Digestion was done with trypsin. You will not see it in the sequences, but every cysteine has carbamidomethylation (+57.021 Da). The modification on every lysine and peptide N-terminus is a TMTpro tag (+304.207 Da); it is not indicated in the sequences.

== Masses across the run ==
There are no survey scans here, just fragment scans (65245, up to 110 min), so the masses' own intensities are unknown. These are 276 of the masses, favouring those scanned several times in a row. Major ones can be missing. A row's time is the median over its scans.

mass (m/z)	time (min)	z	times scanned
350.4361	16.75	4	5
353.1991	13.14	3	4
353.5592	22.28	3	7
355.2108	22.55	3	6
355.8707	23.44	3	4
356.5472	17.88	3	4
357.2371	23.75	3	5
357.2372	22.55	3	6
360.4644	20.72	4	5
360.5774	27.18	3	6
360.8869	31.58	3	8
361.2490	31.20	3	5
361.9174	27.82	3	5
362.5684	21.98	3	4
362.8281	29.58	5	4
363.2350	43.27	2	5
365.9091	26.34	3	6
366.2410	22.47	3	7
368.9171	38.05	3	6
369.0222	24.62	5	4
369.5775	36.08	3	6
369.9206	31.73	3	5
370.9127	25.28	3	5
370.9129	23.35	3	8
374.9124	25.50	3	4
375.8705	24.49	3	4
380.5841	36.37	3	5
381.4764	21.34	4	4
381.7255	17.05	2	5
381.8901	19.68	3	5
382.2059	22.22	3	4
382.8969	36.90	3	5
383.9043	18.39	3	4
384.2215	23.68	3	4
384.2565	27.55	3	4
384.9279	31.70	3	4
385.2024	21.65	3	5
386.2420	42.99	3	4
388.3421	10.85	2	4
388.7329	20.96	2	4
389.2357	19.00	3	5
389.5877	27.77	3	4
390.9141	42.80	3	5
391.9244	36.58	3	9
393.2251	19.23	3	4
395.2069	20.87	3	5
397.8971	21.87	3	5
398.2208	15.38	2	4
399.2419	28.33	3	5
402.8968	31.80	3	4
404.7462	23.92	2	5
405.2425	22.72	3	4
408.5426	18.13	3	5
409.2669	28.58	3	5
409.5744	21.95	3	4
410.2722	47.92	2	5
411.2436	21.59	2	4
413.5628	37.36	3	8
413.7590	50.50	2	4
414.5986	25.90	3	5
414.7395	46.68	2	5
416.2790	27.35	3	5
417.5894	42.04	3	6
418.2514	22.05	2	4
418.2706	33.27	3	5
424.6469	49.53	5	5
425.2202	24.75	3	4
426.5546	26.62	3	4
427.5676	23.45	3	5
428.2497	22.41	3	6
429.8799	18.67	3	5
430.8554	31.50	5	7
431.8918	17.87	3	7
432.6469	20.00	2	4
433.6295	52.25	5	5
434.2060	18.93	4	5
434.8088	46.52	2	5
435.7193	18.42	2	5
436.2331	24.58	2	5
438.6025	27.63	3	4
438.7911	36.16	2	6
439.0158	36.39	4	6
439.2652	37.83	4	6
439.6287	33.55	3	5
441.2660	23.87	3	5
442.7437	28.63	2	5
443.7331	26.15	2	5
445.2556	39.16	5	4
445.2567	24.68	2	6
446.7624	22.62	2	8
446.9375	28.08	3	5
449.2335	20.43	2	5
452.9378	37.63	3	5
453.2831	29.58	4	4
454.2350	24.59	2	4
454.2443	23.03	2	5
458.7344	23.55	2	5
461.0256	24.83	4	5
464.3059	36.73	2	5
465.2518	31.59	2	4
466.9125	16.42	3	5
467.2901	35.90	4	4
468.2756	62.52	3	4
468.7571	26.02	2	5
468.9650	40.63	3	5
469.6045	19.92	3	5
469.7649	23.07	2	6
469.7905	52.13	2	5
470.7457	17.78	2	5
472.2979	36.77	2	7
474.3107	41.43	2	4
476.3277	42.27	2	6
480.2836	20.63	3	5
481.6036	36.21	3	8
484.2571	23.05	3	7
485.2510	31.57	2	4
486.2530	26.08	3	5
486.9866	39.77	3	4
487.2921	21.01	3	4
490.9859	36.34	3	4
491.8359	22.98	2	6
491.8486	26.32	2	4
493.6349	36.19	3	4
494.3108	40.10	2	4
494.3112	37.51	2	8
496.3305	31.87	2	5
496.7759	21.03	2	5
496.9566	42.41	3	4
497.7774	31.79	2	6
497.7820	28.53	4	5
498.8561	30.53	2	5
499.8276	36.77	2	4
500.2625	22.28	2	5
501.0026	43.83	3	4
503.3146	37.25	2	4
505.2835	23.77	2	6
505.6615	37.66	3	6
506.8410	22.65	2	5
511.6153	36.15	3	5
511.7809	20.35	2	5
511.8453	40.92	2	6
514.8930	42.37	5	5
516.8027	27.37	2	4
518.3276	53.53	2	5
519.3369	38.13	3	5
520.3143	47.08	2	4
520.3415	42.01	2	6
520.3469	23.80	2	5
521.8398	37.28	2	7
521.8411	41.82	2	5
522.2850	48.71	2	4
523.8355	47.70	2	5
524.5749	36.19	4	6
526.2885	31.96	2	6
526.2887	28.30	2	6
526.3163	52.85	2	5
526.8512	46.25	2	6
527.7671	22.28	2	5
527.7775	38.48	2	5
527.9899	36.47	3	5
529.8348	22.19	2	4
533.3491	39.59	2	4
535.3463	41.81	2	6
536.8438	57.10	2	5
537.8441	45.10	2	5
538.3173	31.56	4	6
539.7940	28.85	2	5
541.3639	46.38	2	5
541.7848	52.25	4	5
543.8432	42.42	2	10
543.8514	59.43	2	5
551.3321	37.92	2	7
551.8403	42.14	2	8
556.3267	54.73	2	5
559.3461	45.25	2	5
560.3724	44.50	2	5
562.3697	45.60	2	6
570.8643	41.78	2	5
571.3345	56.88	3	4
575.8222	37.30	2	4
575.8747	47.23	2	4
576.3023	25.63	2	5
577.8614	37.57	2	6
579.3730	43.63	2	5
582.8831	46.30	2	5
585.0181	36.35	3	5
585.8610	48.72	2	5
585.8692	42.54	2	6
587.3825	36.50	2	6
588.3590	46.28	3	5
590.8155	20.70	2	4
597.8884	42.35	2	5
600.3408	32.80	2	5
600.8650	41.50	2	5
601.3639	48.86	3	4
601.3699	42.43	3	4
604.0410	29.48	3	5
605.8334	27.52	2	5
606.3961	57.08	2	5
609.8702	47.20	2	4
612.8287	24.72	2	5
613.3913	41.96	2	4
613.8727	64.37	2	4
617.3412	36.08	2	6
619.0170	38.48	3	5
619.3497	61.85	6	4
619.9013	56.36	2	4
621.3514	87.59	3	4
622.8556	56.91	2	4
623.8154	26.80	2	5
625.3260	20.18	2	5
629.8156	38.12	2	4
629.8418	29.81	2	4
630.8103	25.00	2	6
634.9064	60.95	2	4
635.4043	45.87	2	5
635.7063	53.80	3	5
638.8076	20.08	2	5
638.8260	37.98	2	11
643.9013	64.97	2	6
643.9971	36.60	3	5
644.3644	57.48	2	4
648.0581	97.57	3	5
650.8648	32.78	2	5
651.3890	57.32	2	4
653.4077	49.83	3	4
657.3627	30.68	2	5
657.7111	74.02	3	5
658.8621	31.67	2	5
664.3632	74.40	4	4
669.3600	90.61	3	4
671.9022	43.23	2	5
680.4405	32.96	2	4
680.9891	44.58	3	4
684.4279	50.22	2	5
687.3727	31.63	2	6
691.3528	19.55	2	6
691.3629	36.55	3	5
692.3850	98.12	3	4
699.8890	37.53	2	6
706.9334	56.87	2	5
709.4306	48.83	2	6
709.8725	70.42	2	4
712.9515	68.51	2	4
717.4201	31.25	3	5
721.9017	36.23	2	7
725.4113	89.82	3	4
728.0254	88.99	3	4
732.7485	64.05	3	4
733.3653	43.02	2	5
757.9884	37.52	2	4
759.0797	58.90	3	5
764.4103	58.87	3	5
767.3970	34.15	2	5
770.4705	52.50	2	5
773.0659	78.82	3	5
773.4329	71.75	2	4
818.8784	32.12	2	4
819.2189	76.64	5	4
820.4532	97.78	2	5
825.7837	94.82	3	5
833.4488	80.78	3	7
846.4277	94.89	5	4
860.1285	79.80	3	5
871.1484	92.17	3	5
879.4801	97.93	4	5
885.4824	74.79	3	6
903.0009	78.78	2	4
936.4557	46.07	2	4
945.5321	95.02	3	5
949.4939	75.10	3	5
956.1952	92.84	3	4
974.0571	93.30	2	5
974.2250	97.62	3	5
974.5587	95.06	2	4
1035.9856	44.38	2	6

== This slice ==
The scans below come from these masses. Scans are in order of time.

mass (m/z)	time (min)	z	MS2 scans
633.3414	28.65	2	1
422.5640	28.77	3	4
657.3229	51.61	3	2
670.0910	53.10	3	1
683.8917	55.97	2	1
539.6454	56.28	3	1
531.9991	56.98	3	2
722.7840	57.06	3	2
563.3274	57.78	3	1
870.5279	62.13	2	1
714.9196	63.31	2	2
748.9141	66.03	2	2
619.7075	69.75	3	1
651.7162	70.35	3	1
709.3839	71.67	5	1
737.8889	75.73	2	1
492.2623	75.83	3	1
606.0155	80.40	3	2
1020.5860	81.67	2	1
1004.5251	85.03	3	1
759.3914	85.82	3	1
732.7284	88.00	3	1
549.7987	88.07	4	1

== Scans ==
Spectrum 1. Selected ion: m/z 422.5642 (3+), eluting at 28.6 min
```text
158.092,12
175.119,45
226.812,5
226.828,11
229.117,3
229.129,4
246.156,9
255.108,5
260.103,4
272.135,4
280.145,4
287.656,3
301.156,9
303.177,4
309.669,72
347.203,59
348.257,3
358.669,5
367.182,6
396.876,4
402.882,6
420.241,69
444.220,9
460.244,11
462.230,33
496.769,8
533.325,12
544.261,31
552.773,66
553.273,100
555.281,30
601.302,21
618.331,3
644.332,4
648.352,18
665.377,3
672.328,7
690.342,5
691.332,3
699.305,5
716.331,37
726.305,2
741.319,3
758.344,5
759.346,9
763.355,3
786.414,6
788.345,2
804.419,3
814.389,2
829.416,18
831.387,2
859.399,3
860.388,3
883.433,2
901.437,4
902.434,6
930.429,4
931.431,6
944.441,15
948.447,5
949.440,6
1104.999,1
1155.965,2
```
Assignments: y1-17 = 158.092, y1 = 175.119, internal LD = 229.117, y2-17 = 229.129, y2 = 246.156, internal DR = 272.135, y5-17^2+ = 301.156, y5^2+ = 309.669, y3 = 347.203, y6-17^2+ = 358.669, y6^2+ = 367.182, b1 = 420.241, y4-18 = 444.220, b5^2+ = 460.244, y4 = 462.230, b2 = 533.325, y5-17 = 601.302, y5 = 618.331, b3 = 648.352, y6-17 = 716.331, y7-17 = 829.416
ID: DLDRDTAR, probability 99%

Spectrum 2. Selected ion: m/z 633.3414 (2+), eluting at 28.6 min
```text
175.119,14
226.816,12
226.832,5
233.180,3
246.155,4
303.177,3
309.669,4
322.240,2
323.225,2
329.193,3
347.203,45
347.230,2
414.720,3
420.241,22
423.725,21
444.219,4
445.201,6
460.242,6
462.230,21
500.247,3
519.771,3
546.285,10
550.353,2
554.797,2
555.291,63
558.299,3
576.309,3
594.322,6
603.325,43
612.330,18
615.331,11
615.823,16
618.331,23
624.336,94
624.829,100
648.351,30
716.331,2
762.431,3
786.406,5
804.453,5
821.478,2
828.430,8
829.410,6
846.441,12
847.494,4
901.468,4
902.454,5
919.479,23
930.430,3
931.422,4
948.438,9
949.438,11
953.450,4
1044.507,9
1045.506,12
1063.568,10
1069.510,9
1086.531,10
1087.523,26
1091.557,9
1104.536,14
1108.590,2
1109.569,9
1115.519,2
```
The same neutral mass as scan 1, in a different charge state and at about the same time. The peaks in common include scan 1's b3, b5^2+, y1, y2, y3, y4, y5 and y5^2+.
Assignments: y1 = 175.119, y2 = 246.155, y5^2+ = 309.669, y3-18 = 329.193, y3 = 347.203, y7-18^2+ = 414.720, b1 = 420.241, y7^2+ = 423.725, y4-18 = 444.219, y4-17 = 445.201, b5^2+ = 460.242, y4 = 462.230, internal LDRD = 500.247, b7^2+ = 546.285, y5 = 618.331, parent-18^2+ = 624.336, parent-17^2+ = 624.829, b3 = 648.351, y6-17 = 716.331, b4 = 804.453, y7-18 = 828.430, y7-17 = 829.410, y7 = 846.441, b5-18 = 901.468, b5-17 = 902.454, b5 = 919.479, a7 = 1063.568, b7 = 1091.557
ID: DLDRDTAR, probability 99%

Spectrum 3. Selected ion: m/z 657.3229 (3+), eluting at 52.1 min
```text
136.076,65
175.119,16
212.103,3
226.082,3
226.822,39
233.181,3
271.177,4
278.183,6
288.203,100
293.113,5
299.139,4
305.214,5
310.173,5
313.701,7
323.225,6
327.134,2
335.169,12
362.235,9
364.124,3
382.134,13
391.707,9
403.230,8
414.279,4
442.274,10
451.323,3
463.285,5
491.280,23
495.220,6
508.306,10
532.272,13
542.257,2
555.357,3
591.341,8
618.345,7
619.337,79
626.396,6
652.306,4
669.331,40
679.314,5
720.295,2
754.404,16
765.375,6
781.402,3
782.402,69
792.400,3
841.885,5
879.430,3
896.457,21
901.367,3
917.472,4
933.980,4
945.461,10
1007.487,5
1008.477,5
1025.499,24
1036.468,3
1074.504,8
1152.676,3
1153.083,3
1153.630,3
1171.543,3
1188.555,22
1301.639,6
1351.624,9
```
Assignments: immonium Y = 136.076, y1 = 175.119, y2-17 = 271.177, y2 = 288.203, internal YE = 293.113, internal YY-28 = 299.139, intact tag = 305.214, internal YY = 327.134, y5^2+ = 335.169, b1 = 362.235, internal HED-18 = 364.124, internal HED = 382.134, y6^2+ = 391.707, y3 = 403.230, a2 = 463.285, b2 = 491.280, internal LHED = 495.220, y4 = 532.272, a3 = 591.341, b3 = 619.337, y5-17 = 652.306, y5 = 669.331, a4 = 754.404, b4-17 = 765.375, b4 = 782.402, b11^2+ = 841.885, y7-17 = 879.430, y7 = 896.457, a5 = 917.472, b5 = 945.461, y8-18 = 1007.487, y8-17 = 1008.477, y8 = 1025.499, b6 = 1074.504, b7 = 1188.555, b8 = 1301.639, y10 = 1351.624
ID: GQ[Deamidated]QYYENLHEDIR, probability 98%

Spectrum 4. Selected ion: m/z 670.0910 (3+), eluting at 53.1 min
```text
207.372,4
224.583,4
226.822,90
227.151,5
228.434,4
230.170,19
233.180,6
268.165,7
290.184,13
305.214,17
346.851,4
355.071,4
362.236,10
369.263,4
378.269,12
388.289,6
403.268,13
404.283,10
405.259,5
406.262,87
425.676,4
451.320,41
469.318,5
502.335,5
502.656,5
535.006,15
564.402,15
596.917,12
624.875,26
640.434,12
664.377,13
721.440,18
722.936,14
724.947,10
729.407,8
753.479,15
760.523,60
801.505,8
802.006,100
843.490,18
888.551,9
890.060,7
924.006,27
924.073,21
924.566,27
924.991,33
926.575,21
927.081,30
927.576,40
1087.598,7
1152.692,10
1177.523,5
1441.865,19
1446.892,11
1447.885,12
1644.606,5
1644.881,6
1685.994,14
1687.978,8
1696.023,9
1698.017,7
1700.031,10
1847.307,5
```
Assignments: intact tag = 305.214, a1 = 378.269, b1 = 406.262, y1 = 451.320, y8^3+ = 502.656, y9^3+ = 535.006, y2 = 564.402, y5^2+ = 596.917, b6^2+ = 624.875, y6^2+ = 640.434, b8^2+ = 722.936, b4 = 729.407, y8^2+ = 753.479, y4 = 760.523, y9^2+ = 802.006, internal PPESK = 843.490
ID: TPPESKPVIK, probability 95%

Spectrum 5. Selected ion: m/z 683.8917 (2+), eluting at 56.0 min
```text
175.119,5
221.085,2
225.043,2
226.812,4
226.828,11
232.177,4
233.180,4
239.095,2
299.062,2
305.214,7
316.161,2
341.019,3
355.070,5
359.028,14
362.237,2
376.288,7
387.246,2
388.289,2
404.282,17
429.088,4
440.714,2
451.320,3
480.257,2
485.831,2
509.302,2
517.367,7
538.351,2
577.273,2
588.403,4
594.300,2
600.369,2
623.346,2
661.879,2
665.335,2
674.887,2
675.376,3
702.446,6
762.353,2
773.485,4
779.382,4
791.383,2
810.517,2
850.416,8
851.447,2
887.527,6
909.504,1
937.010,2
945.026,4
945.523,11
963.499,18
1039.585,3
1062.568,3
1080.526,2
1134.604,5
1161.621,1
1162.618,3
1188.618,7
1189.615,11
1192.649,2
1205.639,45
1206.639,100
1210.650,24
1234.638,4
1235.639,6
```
Assignments: y1 = 175.119, intact tag = 305.214, y3-17 = 316.161, a1 = 376.288, b1 = 404.282, y4 = 480.257, b2 = 517.367, y5-17 = 577.273, b3 = 588.403, y5 = 594.300, y6 = 665.335, parent-18^2+ = 674.887, parent-17^2+ = 675.376, b4 = 702.446, y7-17 = 762.353, b5 = 773.485, y7 = 779.382, y8 = 850.416, b6 = 887.527, y9 = 963.499
ID: VIANANFTGR, probability 99%

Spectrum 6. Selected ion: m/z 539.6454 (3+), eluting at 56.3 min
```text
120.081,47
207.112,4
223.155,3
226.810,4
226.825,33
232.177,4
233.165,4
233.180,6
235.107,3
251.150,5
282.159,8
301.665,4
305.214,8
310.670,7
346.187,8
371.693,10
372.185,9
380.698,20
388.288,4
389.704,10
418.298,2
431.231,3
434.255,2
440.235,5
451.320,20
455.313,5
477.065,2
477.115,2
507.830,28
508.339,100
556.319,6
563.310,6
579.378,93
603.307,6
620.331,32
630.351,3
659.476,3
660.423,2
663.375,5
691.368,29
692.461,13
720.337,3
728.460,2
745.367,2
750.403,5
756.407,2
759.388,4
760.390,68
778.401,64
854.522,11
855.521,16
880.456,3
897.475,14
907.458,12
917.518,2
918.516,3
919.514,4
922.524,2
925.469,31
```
Assignments: immonium F = 120.081, internal SF-28 = 207.112, internal SF = 235.107, intact tag = 305.214, y1 = 451.320, y2 = 508.339, y9^2+ = 556.319, b3 = 563.310, y3 = 579.378, b4-17 = 603.307, b4 = 620.331, a5 = 663.375, b5 = 691.368, y4 = 692.461, a6 = 750.403, b6-18 = 760.390, b6 = 778.401, a7 = 897.475, b7-18 = 907.458, b7 = 925.469
ID: SNGGASFIAGK, probability 99%

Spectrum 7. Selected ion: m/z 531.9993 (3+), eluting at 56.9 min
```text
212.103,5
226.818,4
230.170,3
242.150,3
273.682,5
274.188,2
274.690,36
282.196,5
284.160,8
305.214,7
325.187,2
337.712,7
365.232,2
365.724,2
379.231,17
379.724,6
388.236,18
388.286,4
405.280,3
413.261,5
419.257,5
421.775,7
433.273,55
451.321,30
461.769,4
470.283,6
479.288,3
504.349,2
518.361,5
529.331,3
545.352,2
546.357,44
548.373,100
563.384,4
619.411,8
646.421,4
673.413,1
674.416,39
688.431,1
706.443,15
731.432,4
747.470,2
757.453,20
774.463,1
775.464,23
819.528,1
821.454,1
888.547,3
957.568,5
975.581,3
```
Assignments: internal LQ = 242.150, y2^2+ = 274.690, intact tag = 305.214, a1 = 405.280, b1 = 433.273, y1 = 451.321, a2 = 518.361, b2-17 = 529.331, b2 = 546.357, y2 = 548.373, y3 = 619.411, a3 = 646.421, b3 = 674.416, y4-18 = 688.431, y4 = 706.443, a4 = 747.470, b4-18 = 757.453, b4 = 775.464, y5 = 819.528, b5 = 888.547, b6-18 = 957.568, b6 = 975.581
ID: QLQTLSAPK, probability 99%

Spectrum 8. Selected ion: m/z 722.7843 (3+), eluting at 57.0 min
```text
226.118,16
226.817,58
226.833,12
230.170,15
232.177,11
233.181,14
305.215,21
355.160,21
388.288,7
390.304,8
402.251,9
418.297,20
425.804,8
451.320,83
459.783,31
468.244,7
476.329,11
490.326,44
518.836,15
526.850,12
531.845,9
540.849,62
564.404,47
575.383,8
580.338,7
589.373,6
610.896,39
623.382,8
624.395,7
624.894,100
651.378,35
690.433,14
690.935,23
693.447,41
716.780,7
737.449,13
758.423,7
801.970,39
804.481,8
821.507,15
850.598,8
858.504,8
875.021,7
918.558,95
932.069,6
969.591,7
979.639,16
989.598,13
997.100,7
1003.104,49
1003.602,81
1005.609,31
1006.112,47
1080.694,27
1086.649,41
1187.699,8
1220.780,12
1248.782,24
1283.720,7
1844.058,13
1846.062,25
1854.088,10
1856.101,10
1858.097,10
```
Assignments: internal PQ = 226.118, intact tag = 305.215, internal PQE = 355.160, a1 = 390.304, y4-18^2+ = 402.251, b1 = 418.297, b2^2+ = 425.804, y1 = 451.320, y5^2+ = 459.783, internal PQEI = 468.244, b3^2+ = 490.326, b4-18^2+ = 531.845, b4^2+ = 540.849, y2 = 564.404, b5^2+ = 589.373, b6^2+ = 624.894, y3 = 693.447, parent-18^3+ = 716.780, b8^2+ = 737.449, b9^2+ = 801.970, y4-17 = 804.481, y4 = 821.507, b2 = 850.598, b10^2+ = 858.504, y10^2+ = 875.021, y5 = 918.558, b3 = 979.639, y6 = 989.598, b4 = 1080.694, y7 = 1086.649, y8 = 1187.699, a6 = 1220.780, b6 = 1248.782
ID: LKETPAPQEIK, probability 99%

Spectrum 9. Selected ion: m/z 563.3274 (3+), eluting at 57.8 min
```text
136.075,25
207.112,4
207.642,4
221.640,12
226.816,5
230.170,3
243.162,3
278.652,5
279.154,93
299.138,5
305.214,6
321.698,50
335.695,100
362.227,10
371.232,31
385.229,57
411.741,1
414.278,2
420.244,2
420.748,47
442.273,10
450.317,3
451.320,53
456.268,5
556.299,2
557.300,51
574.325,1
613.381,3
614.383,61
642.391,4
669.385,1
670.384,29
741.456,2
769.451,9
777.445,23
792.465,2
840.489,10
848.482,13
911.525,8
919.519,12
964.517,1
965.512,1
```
Assignments: immonium Y = 136.075, b1^2+ = 221.640, b2^2+ = 279.154, intact tag = 305.214, b3^2+ = 335.695, b4^2+ = 385.229, b5-18^2+ = 411.741, a1 = 414.278, b5^2+ = 420.748, b1 = 442.273, y1 = 451.320, b6^2+ = 456.268, b2 = 557.300, y2 = 614.383, a3 = 642.391, b3 = 670.384, a4 = 741.456, b4 = 769.451, y3 = 777.445, b5 = 840.489, y4 = 848.482, b6 = 911.525, y5 = 919.519
ID: HDLVAAYYK, probability 99%

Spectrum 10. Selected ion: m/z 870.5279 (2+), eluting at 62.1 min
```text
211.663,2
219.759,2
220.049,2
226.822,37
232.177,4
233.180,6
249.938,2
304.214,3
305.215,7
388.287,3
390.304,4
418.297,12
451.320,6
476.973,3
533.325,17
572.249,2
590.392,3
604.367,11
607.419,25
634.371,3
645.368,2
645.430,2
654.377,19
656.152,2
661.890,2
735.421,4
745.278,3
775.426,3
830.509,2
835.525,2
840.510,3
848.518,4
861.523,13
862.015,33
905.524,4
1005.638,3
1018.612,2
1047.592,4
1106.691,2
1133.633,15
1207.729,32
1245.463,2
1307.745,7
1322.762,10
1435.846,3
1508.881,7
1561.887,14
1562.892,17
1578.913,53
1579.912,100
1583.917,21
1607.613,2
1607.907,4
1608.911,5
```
Assignments: intact tag = 305.215, a1 = 390.304, b1 = 418.297, y1 = 451.320, b2 = 533.325, y2-17 = 590.392, y8^2+ = 604.367, y2 = 607.419, b3 = 634.371, b9^2+ = 645.368, y9^2+ = 661.890, b4 = 735.421, y4 = 835.525, parent-18^2+ = 861.523, parent-17^2+ = 862.015, b6 = 905.524, y6 = 1005.638, b7 = 1018.612, y7 = 1106.691, b8 = 1133.633, y8 = 1207.729, y9 = 1322.762
ID: LDTTGLIDRK, probability 99%

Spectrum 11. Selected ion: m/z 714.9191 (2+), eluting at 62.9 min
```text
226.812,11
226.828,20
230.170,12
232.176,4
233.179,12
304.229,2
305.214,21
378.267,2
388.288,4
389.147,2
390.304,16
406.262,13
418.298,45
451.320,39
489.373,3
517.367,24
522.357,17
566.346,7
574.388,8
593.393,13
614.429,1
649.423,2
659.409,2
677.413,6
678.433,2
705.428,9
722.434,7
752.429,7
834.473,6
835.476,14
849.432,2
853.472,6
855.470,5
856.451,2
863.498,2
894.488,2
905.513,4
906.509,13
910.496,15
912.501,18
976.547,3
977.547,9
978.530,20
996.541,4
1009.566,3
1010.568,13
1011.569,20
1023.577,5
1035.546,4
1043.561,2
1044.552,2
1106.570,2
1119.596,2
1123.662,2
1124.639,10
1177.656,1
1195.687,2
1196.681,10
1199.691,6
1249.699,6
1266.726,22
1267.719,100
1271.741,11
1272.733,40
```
Assignments: intact tag = 305.214, a1 = 378.267, b1 = 406.262, y1 = 451.320, y2 = 566.346, a4 = 649.423, b4-18 = 659.409, b4 = 677.413, y3 = 752.429, y4 = 853.472, b5 = 863.498, y5 = 910.496, b6 = 978.530, y6 = 1023.577
ID: TLGTWDK, probability 99%
Likely co-fragmented peptide: LVGMEAAK [z=2] - b2 = 517.367, y2 = 522.357, b3 = 574.388, y3 = 593.393, b4 = 705.428, y4 = 722.434, b5 = 834.473, b6 = 905.513, b7 = 976.547, y7 = 1009.566

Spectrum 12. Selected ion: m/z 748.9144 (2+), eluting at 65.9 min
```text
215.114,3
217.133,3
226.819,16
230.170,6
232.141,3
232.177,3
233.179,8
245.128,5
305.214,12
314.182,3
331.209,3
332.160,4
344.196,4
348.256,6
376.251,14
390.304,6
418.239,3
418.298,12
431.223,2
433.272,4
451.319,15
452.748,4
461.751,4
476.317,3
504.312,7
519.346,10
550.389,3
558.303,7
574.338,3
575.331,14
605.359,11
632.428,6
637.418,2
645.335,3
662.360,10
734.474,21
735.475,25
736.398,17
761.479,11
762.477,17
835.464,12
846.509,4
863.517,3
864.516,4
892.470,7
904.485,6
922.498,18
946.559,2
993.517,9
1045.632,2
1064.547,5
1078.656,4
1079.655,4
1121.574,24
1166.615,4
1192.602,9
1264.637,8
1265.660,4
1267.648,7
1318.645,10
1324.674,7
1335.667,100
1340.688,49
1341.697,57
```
Assignments: y2-17 = 215.114, y2 = 232.141, intact tag = 305.214, y3-17 = 314.182, y3 = 331.209, internal SPF = 332.160, internal PFV = 344.196, a1 = 348.256, b1 = 376.251, b2 = 433.272, a3 = 476.317, b3 = 504.312, y5-17 = 558.303, y5 = 575.331, b4 = 605.359, y6-17 = 645.335, y6 = 662.360, b5 = 736.398, b6 = 835.464, y8 = 892.470, b7-18 = 904.485, b7 = 922.498, y9 = 993.517, y10 = 1064.547, y11 = 1121.574, b9 = 1166.615
ID: AGATMVSPFVGR, probability 99%
Likely co-fragmented peptide: LTIEPSVK [z=2] - y1 = 451.319, b2 = 519.346, y2 = 550.389, b3 = 632.428, y3 = 637.418, y4 = 734.474, y5 = 863.517

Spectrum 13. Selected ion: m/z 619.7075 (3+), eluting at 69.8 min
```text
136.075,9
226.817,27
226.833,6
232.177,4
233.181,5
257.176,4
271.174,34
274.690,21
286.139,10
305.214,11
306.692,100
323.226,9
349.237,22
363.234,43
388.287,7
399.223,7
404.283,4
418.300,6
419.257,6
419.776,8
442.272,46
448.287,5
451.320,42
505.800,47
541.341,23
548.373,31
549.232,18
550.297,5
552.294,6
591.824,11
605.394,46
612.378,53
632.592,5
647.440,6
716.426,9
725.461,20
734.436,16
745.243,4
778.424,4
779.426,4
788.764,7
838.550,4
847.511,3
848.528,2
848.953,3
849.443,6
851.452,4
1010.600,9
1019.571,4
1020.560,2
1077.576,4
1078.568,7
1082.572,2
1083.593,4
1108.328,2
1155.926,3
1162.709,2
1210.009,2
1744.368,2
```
Assignments: b2^2+ = 271.174, y2^2+ = 274.690, internal LGD = 286.139, intact tag = 305.214, b3^2+ = 306.692, b4^2+ = 363.234, internal ILGD = 399.223, b5^2+ = 419.776, b1 = 442.272, b6^2+ = 448.287, y1 = 451.320, b7^2+ = 505.800, b2 = 541.341, y2 = 548.373, y3 = 605.394, b3 = 612.378, y4-18 = 716.426, b4 = 725.461, y4 = 734.436, b5 = 838.550, b7 = 1010.600, y7 = 1019.571
ID: HVAILGDLQ[Deamidated]GPK, probability 99%

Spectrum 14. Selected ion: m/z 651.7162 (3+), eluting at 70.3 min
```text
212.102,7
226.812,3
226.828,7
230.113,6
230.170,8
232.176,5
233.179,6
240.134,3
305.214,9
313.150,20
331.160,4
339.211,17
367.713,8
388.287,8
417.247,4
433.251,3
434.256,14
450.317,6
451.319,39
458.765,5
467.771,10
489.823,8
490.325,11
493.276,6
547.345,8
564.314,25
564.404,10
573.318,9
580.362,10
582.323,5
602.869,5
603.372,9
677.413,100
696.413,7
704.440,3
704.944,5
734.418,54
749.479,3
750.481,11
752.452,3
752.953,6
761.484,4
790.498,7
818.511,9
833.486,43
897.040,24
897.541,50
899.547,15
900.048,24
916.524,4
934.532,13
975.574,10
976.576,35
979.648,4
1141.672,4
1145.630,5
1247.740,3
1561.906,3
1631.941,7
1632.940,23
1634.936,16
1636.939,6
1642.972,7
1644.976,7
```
Assignments: intact tag = 305.214, internal TQT-18 = 313.150, internal TQT = 331.160, y3^2+ = 339.211, y1 = 451.319, b2 = 493.276, b3 = 564.314, y2 = 580.362, y3 = 677.413, b5 = 734.418, y4 = 790.498, b6 = 833.486, b7-18 = 916.524, b7 = 934.532, b9-18 = 1145.630
ID: GMALGVTQTLPEK, probability 99%

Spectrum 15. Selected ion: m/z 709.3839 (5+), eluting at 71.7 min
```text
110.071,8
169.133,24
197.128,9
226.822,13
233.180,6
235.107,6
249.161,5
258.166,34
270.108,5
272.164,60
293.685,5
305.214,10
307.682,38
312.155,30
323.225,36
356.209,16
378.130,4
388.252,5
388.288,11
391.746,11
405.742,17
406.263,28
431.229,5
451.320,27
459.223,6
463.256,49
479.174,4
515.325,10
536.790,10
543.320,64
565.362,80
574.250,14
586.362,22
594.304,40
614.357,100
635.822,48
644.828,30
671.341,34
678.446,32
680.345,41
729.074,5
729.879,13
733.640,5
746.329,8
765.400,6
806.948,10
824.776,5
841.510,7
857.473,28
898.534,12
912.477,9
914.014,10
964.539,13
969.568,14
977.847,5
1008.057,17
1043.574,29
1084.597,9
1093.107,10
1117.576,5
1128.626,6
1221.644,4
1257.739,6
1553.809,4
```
Assignments: none made
ID: no confident match

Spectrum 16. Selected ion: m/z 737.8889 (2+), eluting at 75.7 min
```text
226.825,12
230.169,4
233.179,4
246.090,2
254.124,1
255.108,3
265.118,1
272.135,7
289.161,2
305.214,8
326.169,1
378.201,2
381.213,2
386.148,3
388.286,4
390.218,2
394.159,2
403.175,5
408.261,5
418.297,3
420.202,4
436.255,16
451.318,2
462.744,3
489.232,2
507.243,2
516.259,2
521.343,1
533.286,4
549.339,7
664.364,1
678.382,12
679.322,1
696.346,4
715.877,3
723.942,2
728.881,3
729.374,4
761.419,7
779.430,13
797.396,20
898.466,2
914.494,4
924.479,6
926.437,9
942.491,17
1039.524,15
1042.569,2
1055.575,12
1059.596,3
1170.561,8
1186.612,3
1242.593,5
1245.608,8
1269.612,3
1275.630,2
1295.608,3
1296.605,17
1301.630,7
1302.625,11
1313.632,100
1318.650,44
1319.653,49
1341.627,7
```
Assignments: y2-17 = 272.135, y2 = 289.161, intact tag = 305.214, internal TYL = 378.201, internal ETY = 394.159, y3-17 = 403.175, a1 = 408.261, y3 = 420.202, b1 = 436.255, internal IETY = 507.243, y4-17 = 516.259, a2 = 521.343, y4 = 533.286, b2 = 549.339, b3 = 678.382, y5-17 = 679.322, y5 = 696.346, parent-18^2+ = 728.881, parent-17^2+ = 729.374, b4-18 = 761.419, b4 = 779.430, y6 = 797.396, a5 = 914.494, b5-18 = 924.479, y7 = 926.437, b5 = 942.491, y8 = 1039.524, b6 = 1055.575, b7 = 1186.612
ID: MIETYLMNR, probability 99%

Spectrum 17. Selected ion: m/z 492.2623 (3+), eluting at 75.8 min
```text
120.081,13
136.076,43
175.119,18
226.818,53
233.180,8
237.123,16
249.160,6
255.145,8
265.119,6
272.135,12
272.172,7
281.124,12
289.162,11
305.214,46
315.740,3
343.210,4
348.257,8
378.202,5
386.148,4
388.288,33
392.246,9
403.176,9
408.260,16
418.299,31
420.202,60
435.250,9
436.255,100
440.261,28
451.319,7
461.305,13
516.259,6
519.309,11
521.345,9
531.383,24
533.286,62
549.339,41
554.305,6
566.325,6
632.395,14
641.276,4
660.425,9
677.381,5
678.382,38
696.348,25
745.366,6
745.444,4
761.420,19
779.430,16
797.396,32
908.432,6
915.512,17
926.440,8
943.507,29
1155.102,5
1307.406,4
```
The same neutral mass as scan 16, at another charge and at about the same time. The peaks in common include scan 16's b3, b4, y2, y3, y4, y5, y6 and y7.
Assignments: immonium Y = 136.076, y1 = 175.119, internal TY-28 = 237.123, internal TY = 265.119, y2-17 = 272.135, y2 = 289.162, intact tag = 305.214, internal TYL = 378.202, y3-17 = 403.176, a1 = 408.260, y3 = 420.202, b1 = 436.255, y4-17 = 516.259, a2 = 521.345, y4 = 533.286, b2 = 549.339, b3 = 678.382, y5 = 696.348, b4-18 = 761.420, b4 = 779.430, y6 = 797.396, y7-18 = 908.432, y7 = 926.440
ID: MIETYLMNR, probability 99%

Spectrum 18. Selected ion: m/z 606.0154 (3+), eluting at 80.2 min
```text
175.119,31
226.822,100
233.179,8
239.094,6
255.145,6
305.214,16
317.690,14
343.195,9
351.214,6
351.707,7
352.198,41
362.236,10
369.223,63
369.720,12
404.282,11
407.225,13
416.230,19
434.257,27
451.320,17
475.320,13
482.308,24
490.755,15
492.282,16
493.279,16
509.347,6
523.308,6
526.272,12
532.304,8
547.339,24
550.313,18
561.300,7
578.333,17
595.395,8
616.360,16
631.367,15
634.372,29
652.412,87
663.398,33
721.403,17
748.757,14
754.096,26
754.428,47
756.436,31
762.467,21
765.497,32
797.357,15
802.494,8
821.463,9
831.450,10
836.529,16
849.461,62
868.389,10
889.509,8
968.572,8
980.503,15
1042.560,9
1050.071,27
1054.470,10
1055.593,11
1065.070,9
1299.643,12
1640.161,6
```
Assignments: y1 = 175.119, y2-17 = 255.145, intact tag = 305.214, y3-18 = 351.214, y3-17 = 352.198, y3 = 369.223, b1 = 434.257, y4 = 482.308, b2 = 547.339, y5 = 595.395, b3-18 = 616.360, b3 = 634.372, y6 = 652.412, b4 = 721.403, y7 = 765.497, a5 = 821.463, b5-18 = 831.450, y8 = 836.529, b5 = 849.461, b6 = 980.503
ID: ELSSQMAIGLLPPR, probability 99%
Likely co-fragmented peptide: TGSLVWAGDTYWR [z=3] - b3 = 550.313, b4 = 663.398, b5 = 762.467, y6 = 797.357, y7 = 868.389, y8 = 1054.470

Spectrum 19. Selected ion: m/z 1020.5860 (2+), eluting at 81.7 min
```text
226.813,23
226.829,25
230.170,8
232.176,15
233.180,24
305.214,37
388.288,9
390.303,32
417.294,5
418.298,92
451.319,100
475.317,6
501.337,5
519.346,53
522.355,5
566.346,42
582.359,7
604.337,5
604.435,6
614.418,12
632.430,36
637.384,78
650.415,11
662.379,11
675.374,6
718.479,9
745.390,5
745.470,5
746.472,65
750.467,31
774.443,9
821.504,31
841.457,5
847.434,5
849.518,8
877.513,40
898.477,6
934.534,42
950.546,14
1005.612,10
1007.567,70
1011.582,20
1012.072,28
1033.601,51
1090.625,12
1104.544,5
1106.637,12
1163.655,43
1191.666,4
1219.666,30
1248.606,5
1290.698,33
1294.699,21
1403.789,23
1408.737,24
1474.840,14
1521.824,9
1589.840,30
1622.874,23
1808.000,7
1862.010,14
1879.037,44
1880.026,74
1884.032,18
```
Assignments: intact tag = 305.214, a1 = 390.303, b1 = 418.298, y1 = 451.319, b2-18 = 501.337, b2 = 519.346, y2 = 566.346, a3 = 604.435, b3-18 = 614.418, b3 = 632.430, y3 = 637.384, a4 = 718.479, b4 = 746.472, y4 = 750.467, y5 = 821.504, a5 = 849.518, b5 = 877.513, b6 = 934.534, y6 = 950.546, a7 = 1005.612, y7 = 1007.567, parent-18^2+ = 1011.582, parent-17^2+ = 1012.072, b7 = 1033.601, b8 = 1090.625, y8 = 1106.637, y9 = 1163.655, a9 = 1191.666, b9 = 1219.666, b10 = 1290.698, y10 = 1294.699, b11 = 1403.789, y11 = 1408.737, y12 = 1521.824, b13 = 1589.840, y13 = 1622.874
ID: ITLNMGVGEAIADK, probability 99%

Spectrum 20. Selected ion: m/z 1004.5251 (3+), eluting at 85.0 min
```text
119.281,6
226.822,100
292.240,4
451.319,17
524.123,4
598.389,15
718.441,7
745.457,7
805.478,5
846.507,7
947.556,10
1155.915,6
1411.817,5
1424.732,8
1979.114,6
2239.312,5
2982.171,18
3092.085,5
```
Assignments: y1 = 451.319, y2 = 598.389, b4 = 718.441, y3 = 745.457, b5 = 805.478, y4 = 846.507, y5 = 947.556
ID: QATISNFENNPDNTTLTTFFK, probability 90%

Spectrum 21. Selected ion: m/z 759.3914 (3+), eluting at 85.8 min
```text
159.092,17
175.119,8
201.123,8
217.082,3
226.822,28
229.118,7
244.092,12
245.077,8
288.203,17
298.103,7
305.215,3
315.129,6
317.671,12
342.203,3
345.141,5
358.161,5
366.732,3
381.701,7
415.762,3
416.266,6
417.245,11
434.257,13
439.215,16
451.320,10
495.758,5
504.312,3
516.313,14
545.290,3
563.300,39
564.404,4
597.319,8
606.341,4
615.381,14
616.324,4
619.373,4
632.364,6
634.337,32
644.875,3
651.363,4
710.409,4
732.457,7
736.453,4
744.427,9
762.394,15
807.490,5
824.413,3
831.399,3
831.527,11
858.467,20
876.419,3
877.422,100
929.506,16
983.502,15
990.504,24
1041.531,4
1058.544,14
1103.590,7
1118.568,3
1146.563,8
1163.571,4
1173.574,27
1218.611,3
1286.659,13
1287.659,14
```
Assignments: y1 = 175.119, internal DI-28 = 201.123, internal DE-28 = 217.082, internal DI = 229.118, internal QD = 244.092, internal DE = 245.077, y2 = 288.203, intact tag = 305.215, internal AQD = 315.129, internal DIL = 342.203, internal LDE = 358.161, y3 = 417.245, b1 = 434.257, y4 = 516.313, b2-18 = 545.290, b2 = 563.300, a3 = 606.341, y5 = 615.381, b3-18 = 616.324, b3 = 634.337, y6 = 744.427, b4 = 762.394, y7 = 858.467, b5 = 877.422, y8 = 929.506, b6 = 990.504, y9 = 1058.544, b7 = 1103.590, y10 = 1173.574, b8 = 1218.611, y11 = 1286.659, y11 isotope = 1287.659
ID: EEAQDILDEANEVVELR, probability 99%

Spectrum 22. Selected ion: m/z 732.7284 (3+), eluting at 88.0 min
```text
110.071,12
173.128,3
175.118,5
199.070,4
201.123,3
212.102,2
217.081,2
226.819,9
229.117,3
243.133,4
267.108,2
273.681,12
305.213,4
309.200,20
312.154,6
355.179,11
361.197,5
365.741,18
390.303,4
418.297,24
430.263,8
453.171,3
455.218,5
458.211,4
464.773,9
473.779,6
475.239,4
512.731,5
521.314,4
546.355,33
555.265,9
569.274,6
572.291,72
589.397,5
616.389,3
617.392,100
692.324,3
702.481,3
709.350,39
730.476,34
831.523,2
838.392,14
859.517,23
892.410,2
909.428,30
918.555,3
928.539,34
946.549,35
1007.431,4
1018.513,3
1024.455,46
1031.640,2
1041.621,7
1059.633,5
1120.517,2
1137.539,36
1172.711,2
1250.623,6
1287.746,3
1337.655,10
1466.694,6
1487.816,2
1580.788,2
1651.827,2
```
Assignments: immonium H = 110.071, internal SI-28 = 173.128, y1 = 175.118, internal ES-18 = 199.070, internal SI = 201.123, internal PN = 212.102, internal ES = 217.081, internal LD = 229.117, internal LE = 243.133, internal EH = 267.108, intact tag = 305.213, y5^2+ = 355.179, y2 = 361.197, a1 = 390.303, b1 = 418.297, internal DAEH = 453.171, y7^2+ = 455.218, y3-17 = 458.211, y3 = 475.239, y8^2+ = 512.731, b2 = 546.355, y4-17 = 555.265, y9^2+ = 569.274, y4 = 572.291, a3 = 589.397, b3 = 617.392, y5-17 = 692.324, a4 = 702.481, y5 = 709.350, b4 = 730.476, a5 = 831.523, y6 = 838.392, b5 = 859.517, y7-17 = 892.410, y7 = 909.428, a6 = 918.555, b6-18 = 928.539, b6 = 946.549, y8-17 = 1007.431, y8 = 1024.455, a7 = 1031.640, b7-18 = 1041.621, b7 = 1059.633, y9-17 = 1120.517, y9 = 1137.539, b8 = 1172.711, y10 = 1250.623, b9 = 1287.746, y11 = 1337.655, y12 = 1466.694, b11 = 1487.816
ID: IQALESILDAEHPNWR, probability 99%

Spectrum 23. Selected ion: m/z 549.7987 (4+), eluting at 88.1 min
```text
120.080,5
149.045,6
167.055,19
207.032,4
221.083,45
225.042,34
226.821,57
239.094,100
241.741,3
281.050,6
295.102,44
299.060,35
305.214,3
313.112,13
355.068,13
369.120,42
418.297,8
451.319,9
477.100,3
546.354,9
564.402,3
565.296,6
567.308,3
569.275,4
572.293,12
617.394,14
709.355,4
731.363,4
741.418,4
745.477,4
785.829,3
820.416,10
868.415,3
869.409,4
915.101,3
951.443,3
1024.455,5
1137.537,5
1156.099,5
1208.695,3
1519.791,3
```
Same neutral mass as scan 22, in a different charge state and at about the same time. The peaks in common include scan 22's b1, b2, b3, y4, y5, y8, y9 and y9^2+.
Assignments: intact tag = 305.214, b1 = 418.297, b2 = 546.354, y9^2+ = 569.275, y4 = 572.293, b3 = 617.394, y5 = 709.355, y8 = 1024.455, y9 = 1137.537
ID: IQALESILDAEHPNWR, probability 90%

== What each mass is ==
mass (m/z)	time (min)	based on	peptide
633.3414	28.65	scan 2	DLDRDTAR
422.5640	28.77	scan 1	DLDRDTAR
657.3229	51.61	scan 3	GQ[Deamidated]QYYENLHEDIR
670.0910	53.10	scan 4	TPPESKPVIK
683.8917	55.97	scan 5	VIANANFTGR
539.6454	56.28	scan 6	SNGGASFIAGK
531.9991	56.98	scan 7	QLQTLSAPK
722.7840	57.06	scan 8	LKETPAPQEIK
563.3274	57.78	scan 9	HDLVAAYYK
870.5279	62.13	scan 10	LDTTGLIDRK
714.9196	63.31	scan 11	TLGTWDK
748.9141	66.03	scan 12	AGATMVSPFVGR
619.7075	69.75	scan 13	HVAILGDLQ[Deamidated]GPK
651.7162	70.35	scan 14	GMALGVTQTLPEK
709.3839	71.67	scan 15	unassigned
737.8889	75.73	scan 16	MIETYLMNR
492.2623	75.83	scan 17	MIETYLMNR
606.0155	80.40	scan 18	ELSSQMAIGLLPPR
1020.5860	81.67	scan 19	ITLNMGVGEAIADK
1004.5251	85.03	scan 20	QATISNFENNPDNTTLTTFFK
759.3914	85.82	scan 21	EEAQDILDEANEVVELR
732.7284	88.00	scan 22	IQALESILDAEHPNWR
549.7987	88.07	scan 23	IQALESILDAEHPNWR